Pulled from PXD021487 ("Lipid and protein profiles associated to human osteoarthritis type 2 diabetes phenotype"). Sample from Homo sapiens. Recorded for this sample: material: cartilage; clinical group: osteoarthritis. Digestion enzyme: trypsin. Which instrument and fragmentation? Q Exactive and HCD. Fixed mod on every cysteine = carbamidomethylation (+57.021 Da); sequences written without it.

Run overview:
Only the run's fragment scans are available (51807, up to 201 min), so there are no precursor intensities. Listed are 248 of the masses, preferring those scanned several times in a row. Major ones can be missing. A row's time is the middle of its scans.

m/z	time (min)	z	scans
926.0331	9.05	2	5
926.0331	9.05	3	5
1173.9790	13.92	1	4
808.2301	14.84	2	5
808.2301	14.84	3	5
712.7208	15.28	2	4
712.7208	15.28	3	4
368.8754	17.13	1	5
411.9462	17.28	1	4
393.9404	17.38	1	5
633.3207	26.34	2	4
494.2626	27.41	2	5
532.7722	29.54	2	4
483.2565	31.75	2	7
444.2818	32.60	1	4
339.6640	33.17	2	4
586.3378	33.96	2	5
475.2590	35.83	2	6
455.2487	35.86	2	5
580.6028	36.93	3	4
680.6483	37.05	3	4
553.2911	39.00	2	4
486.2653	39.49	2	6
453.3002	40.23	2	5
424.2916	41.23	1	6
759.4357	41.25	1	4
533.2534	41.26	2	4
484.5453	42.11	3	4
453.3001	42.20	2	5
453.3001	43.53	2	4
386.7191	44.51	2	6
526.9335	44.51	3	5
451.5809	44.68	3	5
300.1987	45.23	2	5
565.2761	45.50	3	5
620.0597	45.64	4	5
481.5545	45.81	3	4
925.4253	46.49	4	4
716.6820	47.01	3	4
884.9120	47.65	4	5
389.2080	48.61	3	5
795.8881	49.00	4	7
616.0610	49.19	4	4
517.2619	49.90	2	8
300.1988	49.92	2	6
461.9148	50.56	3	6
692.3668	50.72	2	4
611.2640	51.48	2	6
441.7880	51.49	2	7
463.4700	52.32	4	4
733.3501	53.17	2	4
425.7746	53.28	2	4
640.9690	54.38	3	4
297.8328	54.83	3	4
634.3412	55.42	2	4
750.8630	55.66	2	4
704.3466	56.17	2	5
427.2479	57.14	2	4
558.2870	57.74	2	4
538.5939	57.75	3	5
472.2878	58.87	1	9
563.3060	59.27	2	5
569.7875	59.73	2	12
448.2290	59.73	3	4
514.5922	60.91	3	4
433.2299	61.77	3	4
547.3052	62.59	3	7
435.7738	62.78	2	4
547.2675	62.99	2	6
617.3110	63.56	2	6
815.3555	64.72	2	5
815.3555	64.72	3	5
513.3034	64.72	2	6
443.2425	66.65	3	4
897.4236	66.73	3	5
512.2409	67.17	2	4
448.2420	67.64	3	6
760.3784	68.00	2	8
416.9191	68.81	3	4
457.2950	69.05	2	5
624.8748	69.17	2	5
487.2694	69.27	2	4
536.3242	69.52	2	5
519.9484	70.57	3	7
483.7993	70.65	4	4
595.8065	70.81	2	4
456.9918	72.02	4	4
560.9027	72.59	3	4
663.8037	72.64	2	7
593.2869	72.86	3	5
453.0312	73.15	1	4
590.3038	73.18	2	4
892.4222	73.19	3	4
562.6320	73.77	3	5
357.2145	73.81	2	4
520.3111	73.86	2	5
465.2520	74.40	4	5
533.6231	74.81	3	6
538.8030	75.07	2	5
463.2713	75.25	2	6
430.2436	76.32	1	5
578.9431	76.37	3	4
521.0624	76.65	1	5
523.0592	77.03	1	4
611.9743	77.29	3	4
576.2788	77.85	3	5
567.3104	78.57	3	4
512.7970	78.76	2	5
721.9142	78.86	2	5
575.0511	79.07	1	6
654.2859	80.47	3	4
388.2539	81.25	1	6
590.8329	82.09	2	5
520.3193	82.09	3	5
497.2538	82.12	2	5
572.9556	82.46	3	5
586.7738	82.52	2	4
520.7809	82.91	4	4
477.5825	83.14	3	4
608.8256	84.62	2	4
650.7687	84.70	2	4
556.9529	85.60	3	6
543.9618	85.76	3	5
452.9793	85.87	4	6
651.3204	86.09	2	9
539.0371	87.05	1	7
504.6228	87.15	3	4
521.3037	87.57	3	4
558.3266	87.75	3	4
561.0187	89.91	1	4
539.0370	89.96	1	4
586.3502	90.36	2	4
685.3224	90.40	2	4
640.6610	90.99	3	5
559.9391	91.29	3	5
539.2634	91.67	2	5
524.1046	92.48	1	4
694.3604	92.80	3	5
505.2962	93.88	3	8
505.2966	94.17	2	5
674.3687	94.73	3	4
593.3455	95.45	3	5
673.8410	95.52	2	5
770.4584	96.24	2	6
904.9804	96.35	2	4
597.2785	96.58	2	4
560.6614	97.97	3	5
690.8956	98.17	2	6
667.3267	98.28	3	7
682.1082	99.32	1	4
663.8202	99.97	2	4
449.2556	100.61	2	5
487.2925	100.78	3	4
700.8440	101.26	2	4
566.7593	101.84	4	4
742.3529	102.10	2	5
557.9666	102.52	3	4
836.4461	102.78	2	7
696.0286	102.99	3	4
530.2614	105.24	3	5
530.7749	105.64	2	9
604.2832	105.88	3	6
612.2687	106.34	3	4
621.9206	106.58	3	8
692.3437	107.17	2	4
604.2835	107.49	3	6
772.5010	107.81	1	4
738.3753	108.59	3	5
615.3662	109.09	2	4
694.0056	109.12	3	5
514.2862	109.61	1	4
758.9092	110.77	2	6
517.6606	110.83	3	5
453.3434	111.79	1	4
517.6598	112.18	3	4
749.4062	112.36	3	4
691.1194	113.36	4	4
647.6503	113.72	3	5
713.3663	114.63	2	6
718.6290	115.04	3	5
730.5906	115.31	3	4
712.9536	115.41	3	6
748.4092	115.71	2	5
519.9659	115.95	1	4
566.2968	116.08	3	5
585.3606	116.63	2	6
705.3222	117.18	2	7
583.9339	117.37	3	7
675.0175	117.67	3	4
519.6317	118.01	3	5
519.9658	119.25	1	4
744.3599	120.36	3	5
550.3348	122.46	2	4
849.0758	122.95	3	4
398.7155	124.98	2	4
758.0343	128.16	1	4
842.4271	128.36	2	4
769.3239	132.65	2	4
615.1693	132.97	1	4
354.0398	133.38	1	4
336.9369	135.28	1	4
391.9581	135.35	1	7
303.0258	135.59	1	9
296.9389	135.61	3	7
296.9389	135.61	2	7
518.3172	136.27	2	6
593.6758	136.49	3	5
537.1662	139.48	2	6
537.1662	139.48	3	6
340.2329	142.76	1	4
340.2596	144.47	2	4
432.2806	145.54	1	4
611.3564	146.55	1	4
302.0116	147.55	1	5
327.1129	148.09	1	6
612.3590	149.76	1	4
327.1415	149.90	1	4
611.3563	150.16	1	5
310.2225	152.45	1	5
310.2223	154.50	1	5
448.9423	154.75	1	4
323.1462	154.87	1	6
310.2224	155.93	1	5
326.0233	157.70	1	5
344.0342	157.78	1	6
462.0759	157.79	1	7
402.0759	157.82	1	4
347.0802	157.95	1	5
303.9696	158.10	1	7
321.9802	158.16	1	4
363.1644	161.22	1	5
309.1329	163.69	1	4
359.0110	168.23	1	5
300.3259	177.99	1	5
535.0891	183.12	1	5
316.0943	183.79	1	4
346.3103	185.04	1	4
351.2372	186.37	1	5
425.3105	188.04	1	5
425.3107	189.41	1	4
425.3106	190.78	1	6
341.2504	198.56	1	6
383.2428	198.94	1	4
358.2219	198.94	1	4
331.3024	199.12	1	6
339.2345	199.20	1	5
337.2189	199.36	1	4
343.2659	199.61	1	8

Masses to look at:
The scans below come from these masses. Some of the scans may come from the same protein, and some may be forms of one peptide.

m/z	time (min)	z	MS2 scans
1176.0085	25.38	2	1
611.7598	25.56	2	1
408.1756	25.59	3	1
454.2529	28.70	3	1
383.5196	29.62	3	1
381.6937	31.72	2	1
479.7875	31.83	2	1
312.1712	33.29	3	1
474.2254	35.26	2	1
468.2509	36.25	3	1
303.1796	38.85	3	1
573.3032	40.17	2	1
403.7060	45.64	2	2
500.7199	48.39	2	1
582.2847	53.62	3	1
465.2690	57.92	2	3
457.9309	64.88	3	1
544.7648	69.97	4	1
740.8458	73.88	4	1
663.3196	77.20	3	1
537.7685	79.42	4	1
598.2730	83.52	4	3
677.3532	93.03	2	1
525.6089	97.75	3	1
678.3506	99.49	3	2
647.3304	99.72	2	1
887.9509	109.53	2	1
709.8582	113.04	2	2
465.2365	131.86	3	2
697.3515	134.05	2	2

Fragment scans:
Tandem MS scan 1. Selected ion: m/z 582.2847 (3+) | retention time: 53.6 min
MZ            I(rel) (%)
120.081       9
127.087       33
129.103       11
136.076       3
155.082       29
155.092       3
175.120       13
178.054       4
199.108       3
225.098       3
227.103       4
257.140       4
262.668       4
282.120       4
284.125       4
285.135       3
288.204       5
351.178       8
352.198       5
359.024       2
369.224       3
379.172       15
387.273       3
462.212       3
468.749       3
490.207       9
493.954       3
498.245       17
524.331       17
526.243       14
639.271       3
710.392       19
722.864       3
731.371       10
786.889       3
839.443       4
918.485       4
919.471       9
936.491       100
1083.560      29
Fragment ions: 175.12: y1 +R; 288.20: y2 +I; 387.27: y3 +V; 524.33: y4 +H; 262.67: y4 2+; 710.39: y6 +GE; 839.44: y7 +E; 936.49: y8 +P; 468.75: y8 2+; 1083.56: y9 +F; 731.37: y13 2+; 155.08: b2 +GP; 284.13: b3 +E; 918.49: y8-H2O; 919.47: y8-NH3; 786.89: y14-H2O 2+; 127.09: a2; 199.11: int(PE-CO); 225.10: int(SH); 227.10: int(PE); 257.14: int(HF-CO); 282.12: int(GSH); 285.14: int(HF); 379.17: int(PGSH); 526.24: int(PGSHF); 120.08: imm(F)
Best candidate: GPEPGSHFPEGEHVIR, probability 0.99

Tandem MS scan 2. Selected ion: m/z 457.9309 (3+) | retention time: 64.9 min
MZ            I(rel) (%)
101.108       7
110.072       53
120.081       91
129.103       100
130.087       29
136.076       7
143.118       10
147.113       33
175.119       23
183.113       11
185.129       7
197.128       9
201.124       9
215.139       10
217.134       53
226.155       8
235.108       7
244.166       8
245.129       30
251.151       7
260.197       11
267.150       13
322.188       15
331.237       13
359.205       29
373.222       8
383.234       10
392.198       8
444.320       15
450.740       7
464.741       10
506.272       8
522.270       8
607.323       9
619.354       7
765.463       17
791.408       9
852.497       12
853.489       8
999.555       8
Fragment ions: 147.11: y1 +K; 260.20: y2 +L; 331.24: y3 +A; 444.32: y4 +I; 765.46: y7 +PSH; 383.23: y7 2+; 852.50: y8 +S; 999.56: y9 +F; 226.16: b2 +KP; 373.22: b3 +F; 607.32: b5 +FS; 791.41: b7 +PS; 464.74: b8 2+ +H; 129.10: y1-H2O; 130.09: y1-NH3; 101.11: a1; 185.13: int(IA); 217.13: int(PF-CO); 235.11: int(FS); 245.13: int(PF); 251.15: int(HI); 322.19: int(HIA); 392.20: int(PFF); 506.27: int(PSHIA); 619.35: int(PSHIAL); 110.07: imm(H); 120.08: imm(F)
Best candidate: KPFFSPSHIALK, probability 0.99

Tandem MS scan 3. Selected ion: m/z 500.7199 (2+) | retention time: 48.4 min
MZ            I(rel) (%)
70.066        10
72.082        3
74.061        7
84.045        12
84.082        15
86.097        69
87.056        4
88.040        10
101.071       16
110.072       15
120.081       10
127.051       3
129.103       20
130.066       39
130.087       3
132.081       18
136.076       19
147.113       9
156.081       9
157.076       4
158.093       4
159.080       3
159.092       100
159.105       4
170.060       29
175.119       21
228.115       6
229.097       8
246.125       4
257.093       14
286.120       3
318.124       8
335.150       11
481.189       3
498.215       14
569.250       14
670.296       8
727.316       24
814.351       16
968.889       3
Fragment ions: 175.12: y1 +R; 335.15: y2 +C; 498.22: y3 +Y; 569.25: y4 +A; 670.30: y5 +T; 727.32: y6 +G; 814.35: y7 +S; 158.09: y1-NH3; 318.12: y2-NH3; 481.19: y3-NH3; 246.13: a2; 74.06: imm(T); 136.08: imm(Y); 159.09: imm(W)
Best candidate: WSGTAYCR, probability 0.99

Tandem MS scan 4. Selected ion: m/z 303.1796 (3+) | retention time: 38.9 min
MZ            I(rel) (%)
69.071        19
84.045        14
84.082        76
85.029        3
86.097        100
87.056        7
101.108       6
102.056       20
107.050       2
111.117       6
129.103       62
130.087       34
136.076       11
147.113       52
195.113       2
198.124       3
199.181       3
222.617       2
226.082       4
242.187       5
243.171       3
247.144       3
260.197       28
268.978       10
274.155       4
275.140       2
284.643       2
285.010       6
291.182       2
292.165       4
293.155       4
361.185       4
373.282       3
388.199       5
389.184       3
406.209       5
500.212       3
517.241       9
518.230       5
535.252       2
Fragment ions: 147.11: y1 +K; 260.20: y2 +L; 373.28: y3 +L; 292.17: b2 +KY; 406.21: b3 +N; 535.25: b4 +E; 129.10: y1-H2O; 130.09: y1-NH3; 242.19: y2-H2O; 243.17: y2-NH3; 274.16: b2-H2O; 275.14: b2-NH3; 388.20: b3-H2O; 389.18: b3-NH3; 517.24: b4-H2O; 518.23: b4-NH3; 101.11: a1; 84.05: imm(E-H2O); 84.08: imm(K-NH3); 86.10: imm(L/I); 87.06: imm(N); 102.06: imm(E); 136.08: imm(Y)
Best candidate: KYNELLK, probability 0.98

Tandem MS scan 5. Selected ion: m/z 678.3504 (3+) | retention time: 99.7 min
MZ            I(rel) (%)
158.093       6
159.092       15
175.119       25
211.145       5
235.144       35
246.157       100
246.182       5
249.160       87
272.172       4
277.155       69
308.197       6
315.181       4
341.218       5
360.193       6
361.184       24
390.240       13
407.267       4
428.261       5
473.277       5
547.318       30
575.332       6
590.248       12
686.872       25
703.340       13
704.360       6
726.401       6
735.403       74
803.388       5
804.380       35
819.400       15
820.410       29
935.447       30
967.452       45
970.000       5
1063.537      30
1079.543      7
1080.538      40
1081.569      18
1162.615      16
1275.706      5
Fragment ions: 175.12: y1 +R; 547.32: y5; 820.41: y8 +SAD; 935.45: y9 +D; 1063.54: y10 +K; 1162.62: y11 +V; 1275.71: y12 +L; 686.87: y13 2+ +P; 735.40: y14 2+ +P; 158.09: y1-NH3; 473.28: y4-NH3; 803.39: y8-NH3; 726.40: y14-H2O 2+; 1081.57: b9-NH3; 235.14: a2; 211.15: int(PL); 308.20: int(PPL); 407.27: int(PPLV); 159.09: imm(W)
Best candidate: VYWDPPLVKDSADGTITR, probability 0.99

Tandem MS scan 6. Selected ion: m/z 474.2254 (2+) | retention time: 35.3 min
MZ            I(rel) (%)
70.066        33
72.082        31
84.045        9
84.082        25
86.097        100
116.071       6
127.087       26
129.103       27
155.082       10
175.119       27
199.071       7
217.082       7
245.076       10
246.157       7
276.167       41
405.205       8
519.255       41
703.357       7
Fragment ions: 175.12: y1 +R; 276.17: y2 +T; 405.21: y3 +E; 519.26: y4 +N; 245.08: b2 +ED; 217.08: a2; 84.05: imm(E-H2O); 86.10: imm(L/I)
Best candidate: EDALNETR, probability 0.99

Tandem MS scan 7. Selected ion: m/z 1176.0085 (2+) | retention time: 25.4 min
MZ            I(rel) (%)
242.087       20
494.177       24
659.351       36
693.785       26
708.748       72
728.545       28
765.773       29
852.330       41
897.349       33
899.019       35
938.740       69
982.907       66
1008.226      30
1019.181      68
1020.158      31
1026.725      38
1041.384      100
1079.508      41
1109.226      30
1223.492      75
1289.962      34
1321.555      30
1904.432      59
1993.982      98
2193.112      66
Fragment ions: nothing assigned
Best candidate: no confident match

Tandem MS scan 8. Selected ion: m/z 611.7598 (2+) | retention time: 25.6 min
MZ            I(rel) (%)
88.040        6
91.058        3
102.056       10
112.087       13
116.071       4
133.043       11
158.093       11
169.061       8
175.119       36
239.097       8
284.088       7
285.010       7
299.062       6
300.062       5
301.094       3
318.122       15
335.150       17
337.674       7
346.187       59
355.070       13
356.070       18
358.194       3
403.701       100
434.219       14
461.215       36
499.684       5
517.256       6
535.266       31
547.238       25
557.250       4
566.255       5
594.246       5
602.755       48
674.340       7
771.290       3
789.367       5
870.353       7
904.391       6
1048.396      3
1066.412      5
Fragment ions: 175.12: y1 +R; 335.15: y2 +C; 434.22: y3 +V; 535.27: y4 +T; 346.19: y5 2+ +R; 403.70: y6 2+ +D; 461.22: y7 2+ +D; 547.24: y9 2+ +GD; 1048.40: b9; 158.09: y1-NH3; 318.12: y2-NH3; 517.26: y4-H2O; 674.34: y5-NH3; 337.67: y5-NH3 2+; 789.37: y6-NH3; 904.39: y7-NH3; 169.06: b2-H2O; 284.09: b3-H2O; 771.29: b7-H2O; 870.35: b8-H2O; 102.06: a1; 602.76: precursor-H2O 2+; 88.04: imm(D); 112.09: imm(R-NH3); 133.04: imm(C(cam))
Best candidate: EGDDDRTVCR, probability 0.99

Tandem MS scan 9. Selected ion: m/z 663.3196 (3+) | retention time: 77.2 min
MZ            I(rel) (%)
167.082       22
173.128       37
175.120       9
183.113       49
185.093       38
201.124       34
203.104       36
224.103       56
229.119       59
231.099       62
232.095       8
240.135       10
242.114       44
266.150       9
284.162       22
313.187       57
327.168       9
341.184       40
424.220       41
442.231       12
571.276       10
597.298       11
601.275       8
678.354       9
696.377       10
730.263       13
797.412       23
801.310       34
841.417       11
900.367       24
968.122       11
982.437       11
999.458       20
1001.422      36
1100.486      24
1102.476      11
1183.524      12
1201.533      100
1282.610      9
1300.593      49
Fragment ions: 201.12: b2 +VT; 696.38: b7; 797.41: b8 +T; 999.46: b10 +SD; 1201.53: b12 +SD; 601.28: b12 2+; 1300.59: b13 +V; 229.12: y2-H2O; 183.11: b2-H2O; 284.16: b3-H2O; 678.35: b7-H2O; 1183.52: b12-H2O; 1282.61: b13-H2O; 173.13: a2; 167.08: int(PS-H2O); 185.09: int(PS); 203.10: int(TT); 224.10: int(PSG-H2O); 231.10: int(TE); 242.11: int(PSG); 341.18: int(VPSG); 442.23: int(PSGVT)
Best candidate: VTTVASHTSDSDVPSGVTEV, probability 0.90

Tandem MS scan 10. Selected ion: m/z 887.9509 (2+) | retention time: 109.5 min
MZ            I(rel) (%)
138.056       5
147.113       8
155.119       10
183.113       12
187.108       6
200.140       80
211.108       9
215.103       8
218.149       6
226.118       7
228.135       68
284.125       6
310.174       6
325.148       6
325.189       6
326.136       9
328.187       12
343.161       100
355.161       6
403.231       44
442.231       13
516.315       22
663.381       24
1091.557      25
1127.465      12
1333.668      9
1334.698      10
Fragment ions: nothing assigned
Best candidate: unassigned

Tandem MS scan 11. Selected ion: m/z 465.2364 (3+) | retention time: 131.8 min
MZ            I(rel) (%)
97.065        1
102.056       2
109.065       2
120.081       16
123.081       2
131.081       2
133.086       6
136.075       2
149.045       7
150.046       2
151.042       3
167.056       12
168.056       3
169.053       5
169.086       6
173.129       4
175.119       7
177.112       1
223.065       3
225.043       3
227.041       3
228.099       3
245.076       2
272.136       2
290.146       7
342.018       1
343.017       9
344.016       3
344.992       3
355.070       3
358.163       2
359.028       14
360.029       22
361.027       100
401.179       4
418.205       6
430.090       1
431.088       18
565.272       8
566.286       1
Fragment ions: 175.12: y1 +R; 290.15: y2 +D; 418.21: y3 +Q; 565.27: y4 +F; 272.14: y2-H2O; 401.18: y3-NH3; 566.29: y9-NH3 2+; 228.10: b3-H2O; 131.08: a2; 102.06: imm(E); 120.08: imm(F)
Best candidate: ASSIIDELFQDR, probability 0.90

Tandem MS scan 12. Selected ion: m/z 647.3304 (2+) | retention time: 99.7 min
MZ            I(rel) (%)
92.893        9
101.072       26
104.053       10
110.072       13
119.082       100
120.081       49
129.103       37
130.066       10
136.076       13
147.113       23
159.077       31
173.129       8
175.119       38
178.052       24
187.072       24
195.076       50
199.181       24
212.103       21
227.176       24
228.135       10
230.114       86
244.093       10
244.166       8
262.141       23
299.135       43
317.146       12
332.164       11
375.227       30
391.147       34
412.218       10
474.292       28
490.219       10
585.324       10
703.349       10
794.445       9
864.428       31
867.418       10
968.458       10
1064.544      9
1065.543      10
Fragment ions: 147.11: y1 +K; 262.14: y2 +D; 375.23: y3 +L; 474.29: y4 +V; 864.43: y7 +MMQ; 1064.54: y9 +SI; 230.11: b2 +TQ; 317.15: b3 +S; 129.10: y1-H2O; 585.32: y5-NH3; 212.10: b2-H2O; 299.14: b3-H2O; 412.22: b4-H2O; 332.16: int(SIM); 391.15: int(MMQ); 490.22: int(MMQV); 101.07: imm(Q); 104.05: imm(M); 1065.54: y9 13C
Best candidate: TQSIMMQVLDK, probability 0.99

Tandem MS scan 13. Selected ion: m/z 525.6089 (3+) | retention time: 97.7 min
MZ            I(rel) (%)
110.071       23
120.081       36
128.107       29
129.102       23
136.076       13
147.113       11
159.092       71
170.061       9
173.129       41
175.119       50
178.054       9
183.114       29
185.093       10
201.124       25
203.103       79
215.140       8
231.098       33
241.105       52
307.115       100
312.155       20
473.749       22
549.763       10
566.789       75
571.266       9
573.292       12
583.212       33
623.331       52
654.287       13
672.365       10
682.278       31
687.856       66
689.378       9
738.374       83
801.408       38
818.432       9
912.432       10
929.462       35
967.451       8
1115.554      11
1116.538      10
Fragment ions: 175.12: y1 +R; 818.43: y6; 473.75: y7 2+ +Q; 566.79: y8 2+ +W; 623.33: y9 2+ +I; 687.86: y10 2+ +E; 738.37: y11 2+ +T; 201.12: b2 +VT; 1116.54: b9; 573.29: y4-NH3; 672.37: y5-NH3; 801.41: y6-NH3; 929.46: y7-NH3; 1115.55: y8-NH3; 183.11: b2-H2O; 312.16: b3-H2O; 173.13: a2; 203.10: int(TE-CO); 231.10: int(TE); 159.09: imm(W)
Best candidate: VTEIWQEVMQRR, probability 0.99

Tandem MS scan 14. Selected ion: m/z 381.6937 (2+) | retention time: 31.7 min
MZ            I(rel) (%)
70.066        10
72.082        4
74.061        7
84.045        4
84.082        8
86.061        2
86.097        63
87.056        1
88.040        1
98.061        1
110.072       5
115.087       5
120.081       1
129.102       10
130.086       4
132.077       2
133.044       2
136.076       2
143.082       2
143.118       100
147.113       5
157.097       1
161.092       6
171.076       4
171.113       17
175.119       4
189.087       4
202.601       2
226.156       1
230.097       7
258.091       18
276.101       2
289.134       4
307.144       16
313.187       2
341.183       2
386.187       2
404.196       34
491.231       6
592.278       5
Fragment ions: 147.11: y1 +K; 307.14: y2 +C; 404.20: y3 +P; 491.23: y4 +S; 592.28: y5 +T; 171.11: b2 +GL; 129.10: y1-H2O; 130.09: y1-NH3; 289.13: y2-H2O; 386.19: y3-H2O; 341.18: b4-H2O; 143.12: a2; 161.09: int(TS-CO); 171.08: int(TS-H2O); 189.09: int(TS); 230.10: int(PC-CO); 258.09: int(PC); 70.07: imm(P); 74.06: imm(T); 84.08: imm(K-NH3); 86.10: imm(L/I); 133.04: imm(C(cam))
Best candidate: GLTSPCK, probability 0.99

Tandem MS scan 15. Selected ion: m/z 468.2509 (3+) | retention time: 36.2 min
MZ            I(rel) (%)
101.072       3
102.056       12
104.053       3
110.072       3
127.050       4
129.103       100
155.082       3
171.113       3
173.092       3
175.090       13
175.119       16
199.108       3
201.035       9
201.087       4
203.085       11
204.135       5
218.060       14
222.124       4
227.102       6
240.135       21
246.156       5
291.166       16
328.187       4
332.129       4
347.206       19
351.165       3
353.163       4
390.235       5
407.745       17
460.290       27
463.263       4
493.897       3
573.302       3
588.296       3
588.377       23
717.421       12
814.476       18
Fragment ions: 175.12: y1 +R; 246.16: y2 +A; 347.21: y3 +T; 460.29: y4 +L; 588.38: y5 +K; 717.42: y6 +E; 814.48: y7 +P; 407.75: y7 2+; 573.30: y10 2+ +MAE; 463.26: y8-H2O 2+; 240.14: b2-H2O; 102.06: a1; 155.08: int(TA-H2O); 173.09: int(TA); 175.09: int(MA-CO); 199.11: int(EP-CO); 201.09: int(AE); 203.09: int(MA); 227.10: int(EP); 332.13: int(MAE); 104.05: imm(M)
Best candidate: EKMAEPEKLTAR, probability 0.99

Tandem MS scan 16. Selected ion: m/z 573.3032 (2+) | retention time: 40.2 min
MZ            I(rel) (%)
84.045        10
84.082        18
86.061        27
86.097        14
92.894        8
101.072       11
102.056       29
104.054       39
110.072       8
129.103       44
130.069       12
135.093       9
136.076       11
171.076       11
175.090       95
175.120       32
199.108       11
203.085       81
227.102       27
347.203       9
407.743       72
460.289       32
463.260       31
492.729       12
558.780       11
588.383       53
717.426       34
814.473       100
Relative to scan 15, this peptide measures about 257.14 Da lighter. Shared peaks include that scan's y1, y3, y4, y5, y6, y7 and y7 2+.
Fragment ions: 175.12: y1 +R; 347.20: y3 +TA; 460.29: y4 +L; 588.38: y5 +K; 717.43: y6 +E; 814.47: y7 +P; 407.74: y7 2+; 203.09: b2 +MA; 463.26: y8-H2O 2+; 175.09: a2; 199.11: int(EP-CO); 227.10: int(EP); 84.05: imm(E-H2O); 84.08: imm(K-NH3); 86.10: imm(L/I); 102.06: imm(E); 104.05: imm(M)
Best candidate: MAEPEKLTAR, probability 0.99

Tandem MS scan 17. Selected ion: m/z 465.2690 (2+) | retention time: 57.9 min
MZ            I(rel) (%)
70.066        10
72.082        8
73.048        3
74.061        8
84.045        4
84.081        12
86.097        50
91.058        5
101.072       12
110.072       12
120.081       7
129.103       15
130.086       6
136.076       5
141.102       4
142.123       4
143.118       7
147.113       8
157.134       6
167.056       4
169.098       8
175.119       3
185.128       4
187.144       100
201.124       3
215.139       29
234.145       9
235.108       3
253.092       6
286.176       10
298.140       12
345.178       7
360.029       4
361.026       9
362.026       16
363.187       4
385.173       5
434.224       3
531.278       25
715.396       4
Fragment ions: 147.11: y1 +K; 234.15: y2 +S; 363.19: y3 +E; 434.22: y4 +A; 531.28: y5 +P; 715.40: y7 +AL; 215.14: b2 +TL; 286.18: b3 +A; 129.10: y1-H2O; 130.09: y1-NH3; 345.18: y3-H2O; 74.06: a1; 187.14: a2; 141.10: int(PA-CO); 157.13: int(LA-CO); 169.10: int(PA); 185.13: int(LA); 298.14: int(PAE); 385.17: int(PAES); 70.07: imm(P); 84.05: imm(E-H2O); 84.08: imm(K-NH3); 86.10: imm(L/I)
Best candidate: TLALPAESK, probability 0.99

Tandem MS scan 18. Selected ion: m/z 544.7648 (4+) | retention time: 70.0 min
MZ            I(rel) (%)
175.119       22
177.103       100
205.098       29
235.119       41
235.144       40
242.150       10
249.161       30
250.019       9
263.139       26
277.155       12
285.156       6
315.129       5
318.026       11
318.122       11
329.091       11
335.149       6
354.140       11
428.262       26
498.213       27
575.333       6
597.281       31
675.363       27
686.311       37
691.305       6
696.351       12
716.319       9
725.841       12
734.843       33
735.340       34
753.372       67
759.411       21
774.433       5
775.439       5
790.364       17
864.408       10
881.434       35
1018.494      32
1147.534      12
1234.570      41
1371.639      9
Fragment ions: 175.12: y1 +R; 335.15: y2 +C; 498.21: y3 +Y; 597.28: y4 +V; 696.35: y5 +V; 753.37: y6 +G; 881.43: y7 +Q; 1018.49: y8 +H; 1147.53: y9 +E; 1234.57: y10 +S; 1371.64: y11 +H; 686.31: y11 2+; 734.84: y12 2+ +P; 205.10: b2 +GF; 318.12: y2-NH3; 864.41: y7-NH3; 725.84: y12-H2O 2+; 790.36: y13-NH3 2+; 177.10: a2; 235.12: int(PH); 235.14: int(VY-CO); 242.15: int(LQ); 249.16: int(YL-CO); 263.14: int(VY); 277.16: int(YL); 285.16: int(QGV); 354.14: int(HSE); 735.34: y12 2+ 13C
Best candidate: GFVYLQPHSEHQGVVYCR, probability 0.99

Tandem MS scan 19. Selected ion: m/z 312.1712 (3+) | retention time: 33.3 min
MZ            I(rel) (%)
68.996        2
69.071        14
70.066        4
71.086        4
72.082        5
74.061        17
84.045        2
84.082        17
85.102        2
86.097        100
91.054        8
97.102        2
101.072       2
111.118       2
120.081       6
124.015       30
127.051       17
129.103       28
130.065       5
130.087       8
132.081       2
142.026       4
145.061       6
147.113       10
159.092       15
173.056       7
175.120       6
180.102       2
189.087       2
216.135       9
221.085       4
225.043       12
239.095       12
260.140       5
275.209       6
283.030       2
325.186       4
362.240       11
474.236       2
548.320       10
Fragment ions: 147.11: y1 +K; 74.06: y1 2+; 275.21: y2 +K; 362.24: y3 +S; 548.32: y4 +W; 325.19: y5 2+ +T; 129.10: y1-H2O; 130.09: y1-NH3; 145.06: int(GD-CO); 173.06: int(GD); 216.14: int(SK); 84.08: imm(K-NH3); 86.10: imm(L/I); 159.09: imm(W)
Best candidate: IGDTWSKK, probability 0.99

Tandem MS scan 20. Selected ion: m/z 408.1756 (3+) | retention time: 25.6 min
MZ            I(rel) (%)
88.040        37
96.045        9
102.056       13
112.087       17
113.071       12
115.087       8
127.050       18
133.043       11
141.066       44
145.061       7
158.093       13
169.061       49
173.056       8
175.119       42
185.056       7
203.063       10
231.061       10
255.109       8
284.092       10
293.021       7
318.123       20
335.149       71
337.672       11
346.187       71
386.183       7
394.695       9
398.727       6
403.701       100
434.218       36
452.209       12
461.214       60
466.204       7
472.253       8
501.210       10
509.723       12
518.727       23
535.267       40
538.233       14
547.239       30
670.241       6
Same neutral mass as scan 8, in a different charge state and at about the same time. Shared peaks include that scan's y1, y2, y3, y4, y5 2+, y6 2+, y7 2+ and y9 2+.
Fragment ions: 175.12: y1 +R; 335.15: y2 +C; 434.22: y3 +V; 535.27: y4 +T; 346.19: y5 2+ +R; 403.70: y6 2+ +D; 461.21: y7 2+ +D; 518.73: y8 2+ +D; 547.24: y9 2+ +G; 158.09: y1-NH3; 318.12: y2-NH3; 337.67: y5-NH3 2+; 394.70: y6-H2O 2+; 452.21: y7-H2O 2+; 509.72: y8-H2O 2+; 538.23: y9-H2O 2+; 169.06: b2-H2O; 284.09: b3-H2O; 670.24: b6-H2O; 102.06: a1; 145.06: int(GD-CO); 173.06: int(GD); 231.06: int(DD); 472.25: int(DRTV); 88.04: imm(D); 112.09: imm(R-NH3); 133.04: imm(C(cam))
Best candidate: EGDDDRTVCR, probability 0.99

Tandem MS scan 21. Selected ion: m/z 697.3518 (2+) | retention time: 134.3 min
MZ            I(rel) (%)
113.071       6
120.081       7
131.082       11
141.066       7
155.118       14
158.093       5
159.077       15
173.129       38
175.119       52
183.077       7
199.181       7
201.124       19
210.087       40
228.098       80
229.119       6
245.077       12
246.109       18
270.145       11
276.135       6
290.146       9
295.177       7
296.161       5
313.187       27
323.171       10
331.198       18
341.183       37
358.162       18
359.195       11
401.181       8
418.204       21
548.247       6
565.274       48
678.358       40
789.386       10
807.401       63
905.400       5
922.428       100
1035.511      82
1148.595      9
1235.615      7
Same neutral mass as scan 11, at another charge, but 3 min later. The peaks in common include that scan's y1, y2, y3 and y4.
Fragment ions: 175.12: y1 +R; 290.15: y2 +D; 418.20: y3 +Q; 565.27: y4 +F; 678.36: y5 +L; 807.40: y6 +E; 922.43: y7 +D; 1035.51: y8 +I; 1148.60: y9 +I; 159.08: b2 +AS; 246.11: b3 +S; 359.20: b4 +I; 158.09: y1-NH3; 401.18: y3-NH3; 548.25: y4-NH3; 789.39: y6-H2O; 905.40: y7-NH3; 141.07: b2-H2O; 228.10: b3-H2O; 341.18: b4-H2O; 131.08: a2; 331.20: a4; 173.13: int(SI-CO); 201.12: int(SI); 229.12: int(ID); 245.08: int(DE); 276.14: int(FQ); 358.16: int(IDE); 120.08: imm(F)
Best candidate: ASSIIDELFQDR, probability 0.99

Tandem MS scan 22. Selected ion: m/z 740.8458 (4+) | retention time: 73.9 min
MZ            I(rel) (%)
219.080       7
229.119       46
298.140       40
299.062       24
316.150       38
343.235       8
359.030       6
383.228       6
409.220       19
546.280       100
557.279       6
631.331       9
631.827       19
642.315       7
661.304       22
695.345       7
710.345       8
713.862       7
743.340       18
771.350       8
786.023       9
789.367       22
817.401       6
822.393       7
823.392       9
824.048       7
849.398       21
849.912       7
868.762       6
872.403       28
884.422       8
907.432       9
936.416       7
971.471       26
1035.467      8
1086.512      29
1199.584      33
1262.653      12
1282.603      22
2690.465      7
Fragment ions: 409.22: y3 +FSR; 546.28: y4 +H; 661.30: y5 +D; 789.37: y6 +Q; 1035.47: y8 +VM[Oxidation]; 229.12: b2 +ID; 316.15: b3 +S; 849.40: b14 2+; 1086.51: b18 2+; 771.35: y6-H2O; 872.40: y7-CH4SO; 971.47: y8-CH4SO; 1199.58: y10-CH4SO; 298.14: b3-H2O
Best candidate: IDSLLENDRQQTHM[Oxidation]LDVM[Oxidation]QDHFSR, probability 0.90

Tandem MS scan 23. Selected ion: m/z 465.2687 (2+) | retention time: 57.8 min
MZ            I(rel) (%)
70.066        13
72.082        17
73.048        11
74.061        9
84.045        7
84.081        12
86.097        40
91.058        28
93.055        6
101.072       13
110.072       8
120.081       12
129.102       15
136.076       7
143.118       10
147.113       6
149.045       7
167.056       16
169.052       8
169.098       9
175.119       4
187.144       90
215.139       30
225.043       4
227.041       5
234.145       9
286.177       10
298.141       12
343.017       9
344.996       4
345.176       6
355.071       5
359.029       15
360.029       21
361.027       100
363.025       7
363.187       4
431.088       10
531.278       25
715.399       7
The same precursor as scan 17 and at about the same time. Shared peaks include that scan's b2, b3, y1, y2, y3, y5 and y7.
Fragment ions: 147.11: y1 +K; 234.15: y2 +S; 363.19: y3 +E; 531.28: y5 +PA; 715.40: y7 +AL; 215.14: b2 +TL; 286.18: b3 +A; 129.10: y1-H2O; 345.18: y3-H2O; 74.06: a1; 187.14: a2; 298.14: int(PAE); 70.07: imm(P); 84.05: imm(E-H2O); 84.08: imm(K-NH3); 86.10: imm(L/I)
Best candidate: TLALPAESK, probability 0.99

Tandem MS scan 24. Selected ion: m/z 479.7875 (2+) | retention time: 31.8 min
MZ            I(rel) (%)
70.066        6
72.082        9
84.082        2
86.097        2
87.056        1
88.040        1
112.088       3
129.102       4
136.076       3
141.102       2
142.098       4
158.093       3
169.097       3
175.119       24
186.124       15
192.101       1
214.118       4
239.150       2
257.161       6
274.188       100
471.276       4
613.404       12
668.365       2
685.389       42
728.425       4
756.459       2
Fragment ions: nothing assigned
Best candidate: unknown

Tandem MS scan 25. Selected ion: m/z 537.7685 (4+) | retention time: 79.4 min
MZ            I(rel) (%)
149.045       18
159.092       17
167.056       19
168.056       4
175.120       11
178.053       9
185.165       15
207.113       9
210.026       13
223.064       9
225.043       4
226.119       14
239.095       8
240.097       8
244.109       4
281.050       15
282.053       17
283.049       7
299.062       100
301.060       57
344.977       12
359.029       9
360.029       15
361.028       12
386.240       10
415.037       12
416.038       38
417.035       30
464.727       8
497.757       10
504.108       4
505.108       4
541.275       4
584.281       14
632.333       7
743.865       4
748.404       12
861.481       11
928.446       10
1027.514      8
Fragment ions: 584.28: y5; 928.45: y8 +SEK; 464.73: y8 2+; 1027.51: y9 +V; 743.87: y13 2+; 159.09: imm(W)
Best candidate: YGWLAAPQAYVSEKHEGNK, probability 0.60

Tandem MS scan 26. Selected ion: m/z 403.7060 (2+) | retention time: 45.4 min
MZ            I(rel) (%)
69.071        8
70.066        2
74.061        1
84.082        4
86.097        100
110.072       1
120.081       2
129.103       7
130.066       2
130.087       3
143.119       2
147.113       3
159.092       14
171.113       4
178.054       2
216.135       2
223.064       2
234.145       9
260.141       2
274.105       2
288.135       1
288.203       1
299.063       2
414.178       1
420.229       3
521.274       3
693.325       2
Compared with scan 19, this peptide measures about 128.09 Da lighter. Recurring here: scan 19's y1. Shifted by that mass: that scan's y3 to 234.15 (y2 here), y4 to 420.23 (y3 here).
Fragment ions: 147.11: y1 +K; 234.15: y2 +S; 420.23: y3 +W; 521.27: y4 +T; 693.33: y6 +GD; 171.11: b2 +IG; 129.10: y1-H2O; 130.09: y1-NH3; 216.14: y2-H2O; 143.12: a2; 260.14: int(TW-CO); 274.11: int(GDT); 288.14: int(TW); 74.06: imm(T); 84.08: imm(K-NH3); 86.10: imm(L/I); 159.09: imm(W)
Best candidate: IGDTWSK, probability 0.99

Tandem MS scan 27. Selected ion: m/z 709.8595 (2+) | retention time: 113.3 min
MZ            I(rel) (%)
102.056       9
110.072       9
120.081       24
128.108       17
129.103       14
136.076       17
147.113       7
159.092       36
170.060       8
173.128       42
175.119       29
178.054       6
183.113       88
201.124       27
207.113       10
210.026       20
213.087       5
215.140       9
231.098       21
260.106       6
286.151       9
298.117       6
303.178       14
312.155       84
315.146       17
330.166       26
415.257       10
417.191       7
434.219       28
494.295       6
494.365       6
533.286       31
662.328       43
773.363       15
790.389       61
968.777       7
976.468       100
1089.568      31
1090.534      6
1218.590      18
Relative to scan 13, this peptide measures about 156.10 Da lighter. Shared peaks include that scan's b2 and y1. Moved by the same mass: scan 13's y6 to 662.33 (y5 here).
Fragment ions: 175.12: y1 +R; 303.18: y2 +Q; 434.22: y3 +M; 533.29: y4 +V; 662.33: y5 +E; 790.39: y6 +Q; 976.47: y7 +W; 1218.59: y9 +EI; 201.12: b2 +VT; 330.17: b3 +E; 286.15: y2-NH3; 417.19: y3-NH3; 773.36: y6-NH3; 183.11: b2-H2O; 312.16: b3-H2O; 173.13: a2; 213.09: int(TE-H2O); 231.10: int(TE); 260.11: int(MQ); 315.15: int(WQ); 102.06: imm(E); 159.09: imm(W)
Best candidate: VTEIWQEVMQR, probability 0.99

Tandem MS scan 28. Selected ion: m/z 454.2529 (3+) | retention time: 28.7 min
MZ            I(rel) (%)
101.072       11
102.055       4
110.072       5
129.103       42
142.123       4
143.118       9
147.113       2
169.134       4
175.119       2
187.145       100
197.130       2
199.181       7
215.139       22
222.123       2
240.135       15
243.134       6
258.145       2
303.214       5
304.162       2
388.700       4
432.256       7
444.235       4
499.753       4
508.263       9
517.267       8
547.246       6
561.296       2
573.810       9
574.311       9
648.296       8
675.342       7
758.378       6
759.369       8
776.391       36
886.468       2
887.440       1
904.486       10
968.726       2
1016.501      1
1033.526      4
Fragment ions: 147.11: y1 +K; 303.21: y2 +R; 432.26: y3 +E; 561.30: y4 +E; 675.34: y5 +N; 776.39: y6 +T; 388.70: y6 2+; 904.49: y7 +K; 1033.53: y8 +E; 517.27: y8 2+; 573.81: y9 2+ +I; 215.14: b2 +TL; 129.10: y1-H2O; 758.38: y6-H2O; 759.37: y6-NH3; 886.47: y7-H2O; 444.24: y7-NH3 2+; 1016.50: y8-NH3; 508.26: y8-H2O 2+; 197.13: b2-H2O; 187.15: a2; 240.14: int(EK-H2O); 243.13: int(IE); 258.15: int(EK); 102.06: imm(E); 574.31: y9 2+ 13C
Best candidate: TLIEKTNEERK, probability 0.99

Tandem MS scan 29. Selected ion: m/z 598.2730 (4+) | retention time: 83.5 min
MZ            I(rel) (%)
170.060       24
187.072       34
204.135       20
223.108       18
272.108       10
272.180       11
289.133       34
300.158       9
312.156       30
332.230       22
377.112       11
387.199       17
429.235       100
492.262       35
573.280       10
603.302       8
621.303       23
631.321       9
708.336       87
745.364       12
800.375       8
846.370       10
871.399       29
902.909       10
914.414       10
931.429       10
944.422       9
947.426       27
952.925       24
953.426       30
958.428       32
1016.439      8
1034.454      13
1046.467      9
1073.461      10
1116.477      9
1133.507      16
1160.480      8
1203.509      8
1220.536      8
Fragment ions: 204.14: y2 +GK; 332.23: y3 +K; 492.26: y4 +C; 621.30: y5 +E; 708.34: y6 +S; 871.40: y7 +Y; 958.43: y8 +S; 1073.46: y9 +D; 1160.48: y10 +S; 952.93: y16 2+; 187.07: b2 +DA; 300.16: b3 +I; 944.42: y16-NH3 2+; 289.13: int(CK); 377.11: int(SEC); 387.20: int(TER); 573.28: int(WTER); 953.43: y16 2+ 13C
Best candidate: DAIWTERPFNSDSYSECKGK, probability 0.99

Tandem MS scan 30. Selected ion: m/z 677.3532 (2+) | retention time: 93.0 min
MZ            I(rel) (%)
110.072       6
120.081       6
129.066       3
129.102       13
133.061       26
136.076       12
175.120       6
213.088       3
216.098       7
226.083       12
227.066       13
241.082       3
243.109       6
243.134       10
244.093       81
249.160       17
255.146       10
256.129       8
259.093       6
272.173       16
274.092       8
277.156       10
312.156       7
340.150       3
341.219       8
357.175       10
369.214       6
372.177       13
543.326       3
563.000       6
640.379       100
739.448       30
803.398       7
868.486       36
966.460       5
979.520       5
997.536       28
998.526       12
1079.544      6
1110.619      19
Fragment ions: 739.45: y6; 868.49: y7 +E; 997.54: y8 +E; 357.18: b3 +QVE; 966.46: b8; 1079.54: b9 +L; 129.10: y1-H2O; 979.52: y8-H2O; 340.15: b3-NH3; 372.18: int(EEL); 110.07: imm(H)
Best candidate: QVEEELTHLQK, probability 0.99

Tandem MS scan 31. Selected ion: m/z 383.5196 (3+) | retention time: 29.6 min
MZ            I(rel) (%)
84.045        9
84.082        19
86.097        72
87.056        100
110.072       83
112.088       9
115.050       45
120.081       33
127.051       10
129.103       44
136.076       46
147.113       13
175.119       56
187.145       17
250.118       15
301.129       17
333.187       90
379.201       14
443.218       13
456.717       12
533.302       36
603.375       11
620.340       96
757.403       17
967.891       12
Fragment ions: 175.12: y1 +R; 333.19: y3 +GT; 533.30: y5 +SL; 620.34: y6 +S; 757.40: y7 +H; 379.20: y7 2+; 115.05: b2 +GG; 87.06: a2; 301.13: int(YH); 86.10: imm(L/I); 110.07: imm(H); 112.09: imm(R-NH3); 136.08: imm(Y)
Best candidate: GGNYHSSLGTR, probability 0.99

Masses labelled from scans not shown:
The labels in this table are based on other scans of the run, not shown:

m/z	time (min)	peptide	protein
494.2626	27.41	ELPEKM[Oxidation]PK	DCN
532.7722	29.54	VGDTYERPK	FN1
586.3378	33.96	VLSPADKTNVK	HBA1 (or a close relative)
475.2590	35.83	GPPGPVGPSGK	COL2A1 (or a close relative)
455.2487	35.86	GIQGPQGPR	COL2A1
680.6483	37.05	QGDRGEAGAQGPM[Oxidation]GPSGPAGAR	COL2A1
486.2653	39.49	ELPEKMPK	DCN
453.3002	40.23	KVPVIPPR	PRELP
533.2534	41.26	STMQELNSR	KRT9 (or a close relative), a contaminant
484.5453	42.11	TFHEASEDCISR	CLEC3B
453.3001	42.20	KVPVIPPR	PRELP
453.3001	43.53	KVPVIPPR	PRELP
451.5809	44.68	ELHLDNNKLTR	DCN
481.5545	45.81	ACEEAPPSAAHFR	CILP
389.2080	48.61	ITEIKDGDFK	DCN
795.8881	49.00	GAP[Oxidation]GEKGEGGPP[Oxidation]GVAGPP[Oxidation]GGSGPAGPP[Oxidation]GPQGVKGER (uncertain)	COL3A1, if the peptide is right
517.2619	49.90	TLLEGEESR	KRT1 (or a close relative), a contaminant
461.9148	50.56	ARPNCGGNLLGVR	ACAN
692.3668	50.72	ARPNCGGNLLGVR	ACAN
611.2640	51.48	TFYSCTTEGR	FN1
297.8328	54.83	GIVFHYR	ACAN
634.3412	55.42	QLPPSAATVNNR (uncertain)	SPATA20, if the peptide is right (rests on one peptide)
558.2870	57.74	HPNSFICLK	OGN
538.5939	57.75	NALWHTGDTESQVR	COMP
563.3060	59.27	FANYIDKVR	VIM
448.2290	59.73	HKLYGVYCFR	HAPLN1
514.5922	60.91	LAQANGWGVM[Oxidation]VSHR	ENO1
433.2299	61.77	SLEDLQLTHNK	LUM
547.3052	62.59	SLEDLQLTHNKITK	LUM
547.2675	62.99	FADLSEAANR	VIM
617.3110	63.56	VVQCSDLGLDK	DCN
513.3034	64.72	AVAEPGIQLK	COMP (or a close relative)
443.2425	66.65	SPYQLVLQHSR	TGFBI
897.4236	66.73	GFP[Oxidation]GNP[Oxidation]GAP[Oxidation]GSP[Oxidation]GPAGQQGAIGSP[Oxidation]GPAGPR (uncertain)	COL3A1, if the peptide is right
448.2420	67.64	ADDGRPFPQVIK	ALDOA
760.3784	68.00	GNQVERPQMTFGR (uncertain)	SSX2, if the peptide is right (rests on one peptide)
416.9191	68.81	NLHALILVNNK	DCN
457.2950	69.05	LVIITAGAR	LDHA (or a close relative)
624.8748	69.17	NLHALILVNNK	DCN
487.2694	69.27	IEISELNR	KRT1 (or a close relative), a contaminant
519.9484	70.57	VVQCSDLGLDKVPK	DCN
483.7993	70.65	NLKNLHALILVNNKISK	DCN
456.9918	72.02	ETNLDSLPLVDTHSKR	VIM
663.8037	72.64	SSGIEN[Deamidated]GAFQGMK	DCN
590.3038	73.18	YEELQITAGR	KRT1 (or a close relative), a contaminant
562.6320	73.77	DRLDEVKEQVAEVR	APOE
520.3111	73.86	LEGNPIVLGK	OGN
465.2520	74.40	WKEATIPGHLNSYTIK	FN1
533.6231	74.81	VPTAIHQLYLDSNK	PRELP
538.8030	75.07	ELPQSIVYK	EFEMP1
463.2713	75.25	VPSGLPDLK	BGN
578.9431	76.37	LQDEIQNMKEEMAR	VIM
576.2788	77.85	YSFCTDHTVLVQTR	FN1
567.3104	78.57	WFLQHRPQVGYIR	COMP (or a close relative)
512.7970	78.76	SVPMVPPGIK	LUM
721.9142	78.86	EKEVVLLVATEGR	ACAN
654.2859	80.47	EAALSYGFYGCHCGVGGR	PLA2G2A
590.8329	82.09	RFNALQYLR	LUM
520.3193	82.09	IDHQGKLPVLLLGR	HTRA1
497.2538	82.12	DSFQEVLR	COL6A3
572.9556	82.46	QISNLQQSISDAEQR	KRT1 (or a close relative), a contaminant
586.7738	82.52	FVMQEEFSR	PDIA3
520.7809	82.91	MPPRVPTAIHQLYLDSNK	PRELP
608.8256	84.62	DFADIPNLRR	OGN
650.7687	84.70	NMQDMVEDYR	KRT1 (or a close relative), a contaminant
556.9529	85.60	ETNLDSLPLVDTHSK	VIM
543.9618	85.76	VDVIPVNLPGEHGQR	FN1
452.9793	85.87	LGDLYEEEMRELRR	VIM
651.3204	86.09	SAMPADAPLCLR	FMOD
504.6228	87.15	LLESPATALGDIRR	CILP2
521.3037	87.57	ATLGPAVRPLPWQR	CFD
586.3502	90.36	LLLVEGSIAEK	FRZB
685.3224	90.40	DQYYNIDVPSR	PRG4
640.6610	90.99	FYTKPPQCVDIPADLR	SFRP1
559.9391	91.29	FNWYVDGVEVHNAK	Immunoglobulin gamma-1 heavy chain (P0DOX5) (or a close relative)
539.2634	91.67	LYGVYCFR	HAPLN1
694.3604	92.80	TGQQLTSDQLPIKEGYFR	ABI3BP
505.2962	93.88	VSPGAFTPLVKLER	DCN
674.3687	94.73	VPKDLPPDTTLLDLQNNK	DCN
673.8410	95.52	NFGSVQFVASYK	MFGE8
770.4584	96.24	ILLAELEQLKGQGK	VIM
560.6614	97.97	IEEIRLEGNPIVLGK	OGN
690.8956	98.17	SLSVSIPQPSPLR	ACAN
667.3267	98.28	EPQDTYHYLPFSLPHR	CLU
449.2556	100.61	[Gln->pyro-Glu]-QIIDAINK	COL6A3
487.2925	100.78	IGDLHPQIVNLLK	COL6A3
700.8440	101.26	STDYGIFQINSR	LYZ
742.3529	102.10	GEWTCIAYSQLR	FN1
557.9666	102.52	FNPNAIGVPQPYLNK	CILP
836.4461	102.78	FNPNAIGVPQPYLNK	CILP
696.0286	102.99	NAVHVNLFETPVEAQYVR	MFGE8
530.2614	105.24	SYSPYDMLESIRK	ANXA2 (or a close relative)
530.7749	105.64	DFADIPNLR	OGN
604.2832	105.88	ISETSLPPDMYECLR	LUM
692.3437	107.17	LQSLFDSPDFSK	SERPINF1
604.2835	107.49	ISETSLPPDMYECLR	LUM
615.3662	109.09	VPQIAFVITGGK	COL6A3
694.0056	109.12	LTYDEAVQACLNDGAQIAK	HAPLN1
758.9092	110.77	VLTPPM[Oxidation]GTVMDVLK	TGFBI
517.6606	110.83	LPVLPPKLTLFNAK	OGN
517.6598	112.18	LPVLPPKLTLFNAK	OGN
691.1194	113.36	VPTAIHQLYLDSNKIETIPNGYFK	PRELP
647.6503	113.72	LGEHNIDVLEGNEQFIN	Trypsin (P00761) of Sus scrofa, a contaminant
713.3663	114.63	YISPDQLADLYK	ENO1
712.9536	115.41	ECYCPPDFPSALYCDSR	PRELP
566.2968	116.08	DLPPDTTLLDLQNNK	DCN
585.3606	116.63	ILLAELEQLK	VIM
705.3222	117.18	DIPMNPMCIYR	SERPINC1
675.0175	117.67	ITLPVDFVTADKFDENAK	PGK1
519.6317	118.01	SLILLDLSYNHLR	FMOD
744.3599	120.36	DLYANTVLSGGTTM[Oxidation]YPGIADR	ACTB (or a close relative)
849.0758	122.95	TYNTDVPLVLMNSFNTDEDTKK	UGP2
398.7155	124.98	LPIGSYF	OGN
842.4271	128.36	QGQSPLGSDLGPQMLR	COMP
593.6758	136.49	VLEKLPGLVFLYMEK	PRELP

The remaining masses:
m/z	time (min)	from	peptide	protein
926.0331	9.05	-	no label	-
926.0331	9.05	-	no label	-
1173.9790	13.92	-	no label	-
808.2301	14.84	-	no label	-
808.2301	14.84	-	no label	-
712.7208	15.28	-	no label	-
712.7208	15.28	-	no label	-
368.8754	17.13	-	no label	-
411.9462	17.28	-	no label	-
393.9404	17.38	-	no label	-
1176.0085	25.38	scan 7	no label	-
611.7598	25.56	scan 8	EGDDDRTVCR	CLU
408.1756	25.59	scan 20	EGDDDRTVCR	CLU
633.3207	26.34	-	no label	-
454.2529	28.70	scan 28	TLIEKTNEERK	CLU
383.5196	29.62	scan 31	GGNYHSSLGTR	SRPX2
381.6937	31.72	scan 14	GLTSPCK	ANG
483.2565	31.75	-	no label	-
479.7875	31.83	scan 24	no label	-
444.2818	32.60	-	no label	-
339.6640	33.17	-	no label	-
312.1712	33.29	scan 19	IGDTWSKK	FN1
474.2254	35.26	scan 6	EDALNETR	CLU
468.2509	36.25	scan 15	EKMAEPEKLTAR	SRPX2
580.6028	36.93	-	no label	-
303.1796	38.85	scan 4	KYNELLK	CLU
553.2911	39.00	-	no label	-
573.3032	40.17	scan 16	MAEPEKLTAR	SRPX2
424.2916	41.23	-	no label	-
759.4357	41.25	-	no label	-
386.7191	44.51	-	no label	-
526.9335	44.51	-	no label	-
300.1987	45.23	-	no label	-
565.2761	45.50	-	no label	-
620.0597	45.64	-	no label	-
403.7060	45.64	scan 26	IGDTWSK	FN1
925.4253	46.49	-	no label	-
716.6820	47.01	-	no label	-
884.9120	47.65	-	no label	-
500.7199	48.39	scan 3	WSGTAYCR	SRPX2
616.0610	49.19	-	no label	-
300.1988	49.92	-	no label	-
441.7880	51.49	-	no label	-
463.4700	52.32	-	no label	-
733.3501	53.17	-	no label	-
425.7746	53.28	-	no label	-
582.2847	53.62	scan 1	GPEPGSHFPEGEHVIR	SRPX2
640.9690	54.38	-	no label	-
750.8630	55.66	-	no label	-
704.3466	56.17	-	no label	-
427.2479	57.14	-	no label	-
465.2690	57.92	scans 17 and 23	TLALPAESK	ABI3BP
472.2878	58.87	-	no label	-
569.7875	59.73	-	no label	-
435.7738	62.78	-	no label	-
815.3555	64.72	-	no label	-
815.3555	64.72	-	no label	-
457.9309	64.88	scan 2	KPFFSPSHIALK	ASPN
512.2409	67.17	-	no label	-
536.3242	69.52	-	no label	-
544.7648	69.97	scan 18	GFVYLQPHSEHQGVVYCR	PDGFRL
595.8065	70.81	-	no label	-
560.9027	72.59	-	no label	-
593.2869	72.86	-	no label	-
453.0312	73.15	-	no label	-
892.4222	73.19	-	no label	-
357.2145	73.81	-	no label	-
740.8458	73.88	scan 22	IDSLLENDRQQTHM[Oxidation]LDVM[Oxidation]QDHFSR	CLU
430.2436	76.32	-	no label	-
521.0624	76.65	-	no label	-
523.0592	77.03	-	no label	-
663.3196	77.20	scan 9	VTTVASHTSDSDVPSGVTEV	CLU
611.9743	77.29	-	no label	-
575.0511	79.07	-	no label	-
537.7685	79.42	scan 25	YGWLAAPQAYVSEKHEGNK (uncertain)	GBE1, if the peptide is right
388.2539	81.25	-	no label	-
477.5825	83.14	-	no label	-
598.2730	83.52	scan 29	DAIWTERPFNSDSYSECKGK	ABI3BP
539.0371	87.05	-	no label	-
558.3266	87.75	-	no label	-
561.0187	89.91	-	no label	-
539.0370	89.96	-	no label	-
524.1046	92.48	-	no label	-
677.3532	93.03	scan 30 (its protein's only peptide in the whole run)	QVEEELTHLQK	TPM4 (rests on one peptide)
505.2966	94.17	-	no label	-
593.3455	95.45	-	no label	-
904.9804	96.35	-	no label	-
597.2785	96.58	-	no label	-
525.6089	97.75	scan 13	VTEIWQEVMQRR	SOD3
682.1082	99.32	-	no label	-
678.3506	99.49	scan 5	VYWDPPLVKDSADGTITR	SRPX2
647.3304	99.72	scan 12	TQSIMMQVLDK	PDGFRL
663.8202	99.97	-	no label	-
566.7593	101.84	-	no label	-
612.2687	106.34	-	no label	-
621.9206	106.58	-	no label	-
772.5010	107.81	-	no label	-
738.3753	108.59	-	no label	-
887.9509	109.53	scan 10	no label	-
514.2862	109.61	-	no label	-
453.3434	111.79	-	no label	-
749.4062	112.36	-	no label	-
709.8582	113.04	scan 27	VTEIWQEVMQR	SOD3
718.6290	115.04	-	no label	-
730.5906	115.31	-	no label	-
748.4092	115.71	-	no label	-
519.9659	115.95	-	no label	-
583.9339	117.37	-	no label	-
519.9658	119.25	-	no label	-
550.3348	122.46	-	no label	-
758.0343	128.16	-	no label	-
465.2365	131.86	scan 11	ASSIIDELFQDR	CLU
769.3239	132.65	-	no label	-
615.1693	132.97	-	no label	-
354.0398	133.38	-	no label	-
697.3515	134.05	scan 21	ASSIIDELFQDR	CLU
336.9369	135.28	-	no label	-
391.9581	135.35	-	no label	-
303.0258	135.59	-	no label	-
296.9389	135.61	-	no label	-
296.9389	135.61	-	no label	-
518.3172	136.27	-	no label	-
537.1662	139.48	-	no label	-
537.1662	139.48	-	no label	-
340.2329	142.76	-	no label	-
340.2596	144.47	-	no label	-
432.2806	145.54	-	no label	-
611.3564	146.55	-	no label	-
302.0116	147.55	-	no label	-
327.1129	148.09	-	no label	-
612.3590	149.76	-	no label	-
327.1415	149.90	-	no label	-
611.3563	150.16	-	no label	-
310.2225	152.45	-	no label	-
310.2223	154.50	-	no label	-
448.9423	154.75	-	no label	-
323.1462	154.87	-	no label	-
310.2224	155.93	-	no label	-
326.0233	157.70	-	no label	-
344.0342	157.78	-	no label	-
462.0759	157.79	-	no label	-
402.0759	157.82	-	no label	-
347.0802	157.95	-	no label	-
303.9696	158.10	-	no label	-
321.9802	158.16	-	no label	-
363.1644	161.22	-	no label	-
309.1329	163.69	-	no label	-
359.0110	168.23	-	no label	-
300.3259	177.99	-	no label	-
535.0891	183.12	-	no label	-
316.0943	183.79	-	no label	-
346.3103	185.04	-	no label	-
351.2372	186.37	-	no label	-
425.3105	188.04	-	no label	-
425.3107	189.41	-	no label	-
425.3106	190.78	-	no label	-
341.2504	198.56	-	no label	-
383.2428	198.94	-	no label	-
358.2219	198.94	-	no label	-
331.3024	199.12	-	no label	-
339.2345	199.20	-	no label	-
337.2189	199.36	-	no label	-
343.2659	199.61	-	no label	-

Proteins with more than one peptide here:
- Scans 1, 3, 5, 15, 16 and 31: 6 peptides of Sushi repeat-containing protein SRPX2 (SRPX2, O60687). These scans cover residues 76-86, 111-118, 191-220 and 225-240 of its 465 residues.
- Scans 4, 6, 8, 9, 11, 20, 21, 22 and 28: 7 peptides of Clusterin (CLU, P10909). These scans cover residues 58-68, 82-89, 159-194, 277-286, 340-346 and 386-405 of its 449 residues.
- Scans 12 and 18: 2 peptides of Platelet-derived growth factor receptor-like protein (PDGFRL, Q15198). These scans cover residues 64-74 and 230-247 of its 375 residues.
- Scans 13 and 27: 2 peptides of Extracellular superoxide dismutase [Cu-Zn] (SOD3, P08294). These scans cover residues 42-53 of its 240 residues.
- Scans 17, 23 and 29: 2 peptides of Target of Nesh-SH3 (ABI3BP, Q7Z7G0). These scans cover residues 308-316 and 939-958 of its 1068 residues.
- Scans 19 and 26: 2 peptides of Fibronectin (FN1, P02751). These scans cover residues 242-249 of its 2477 residues.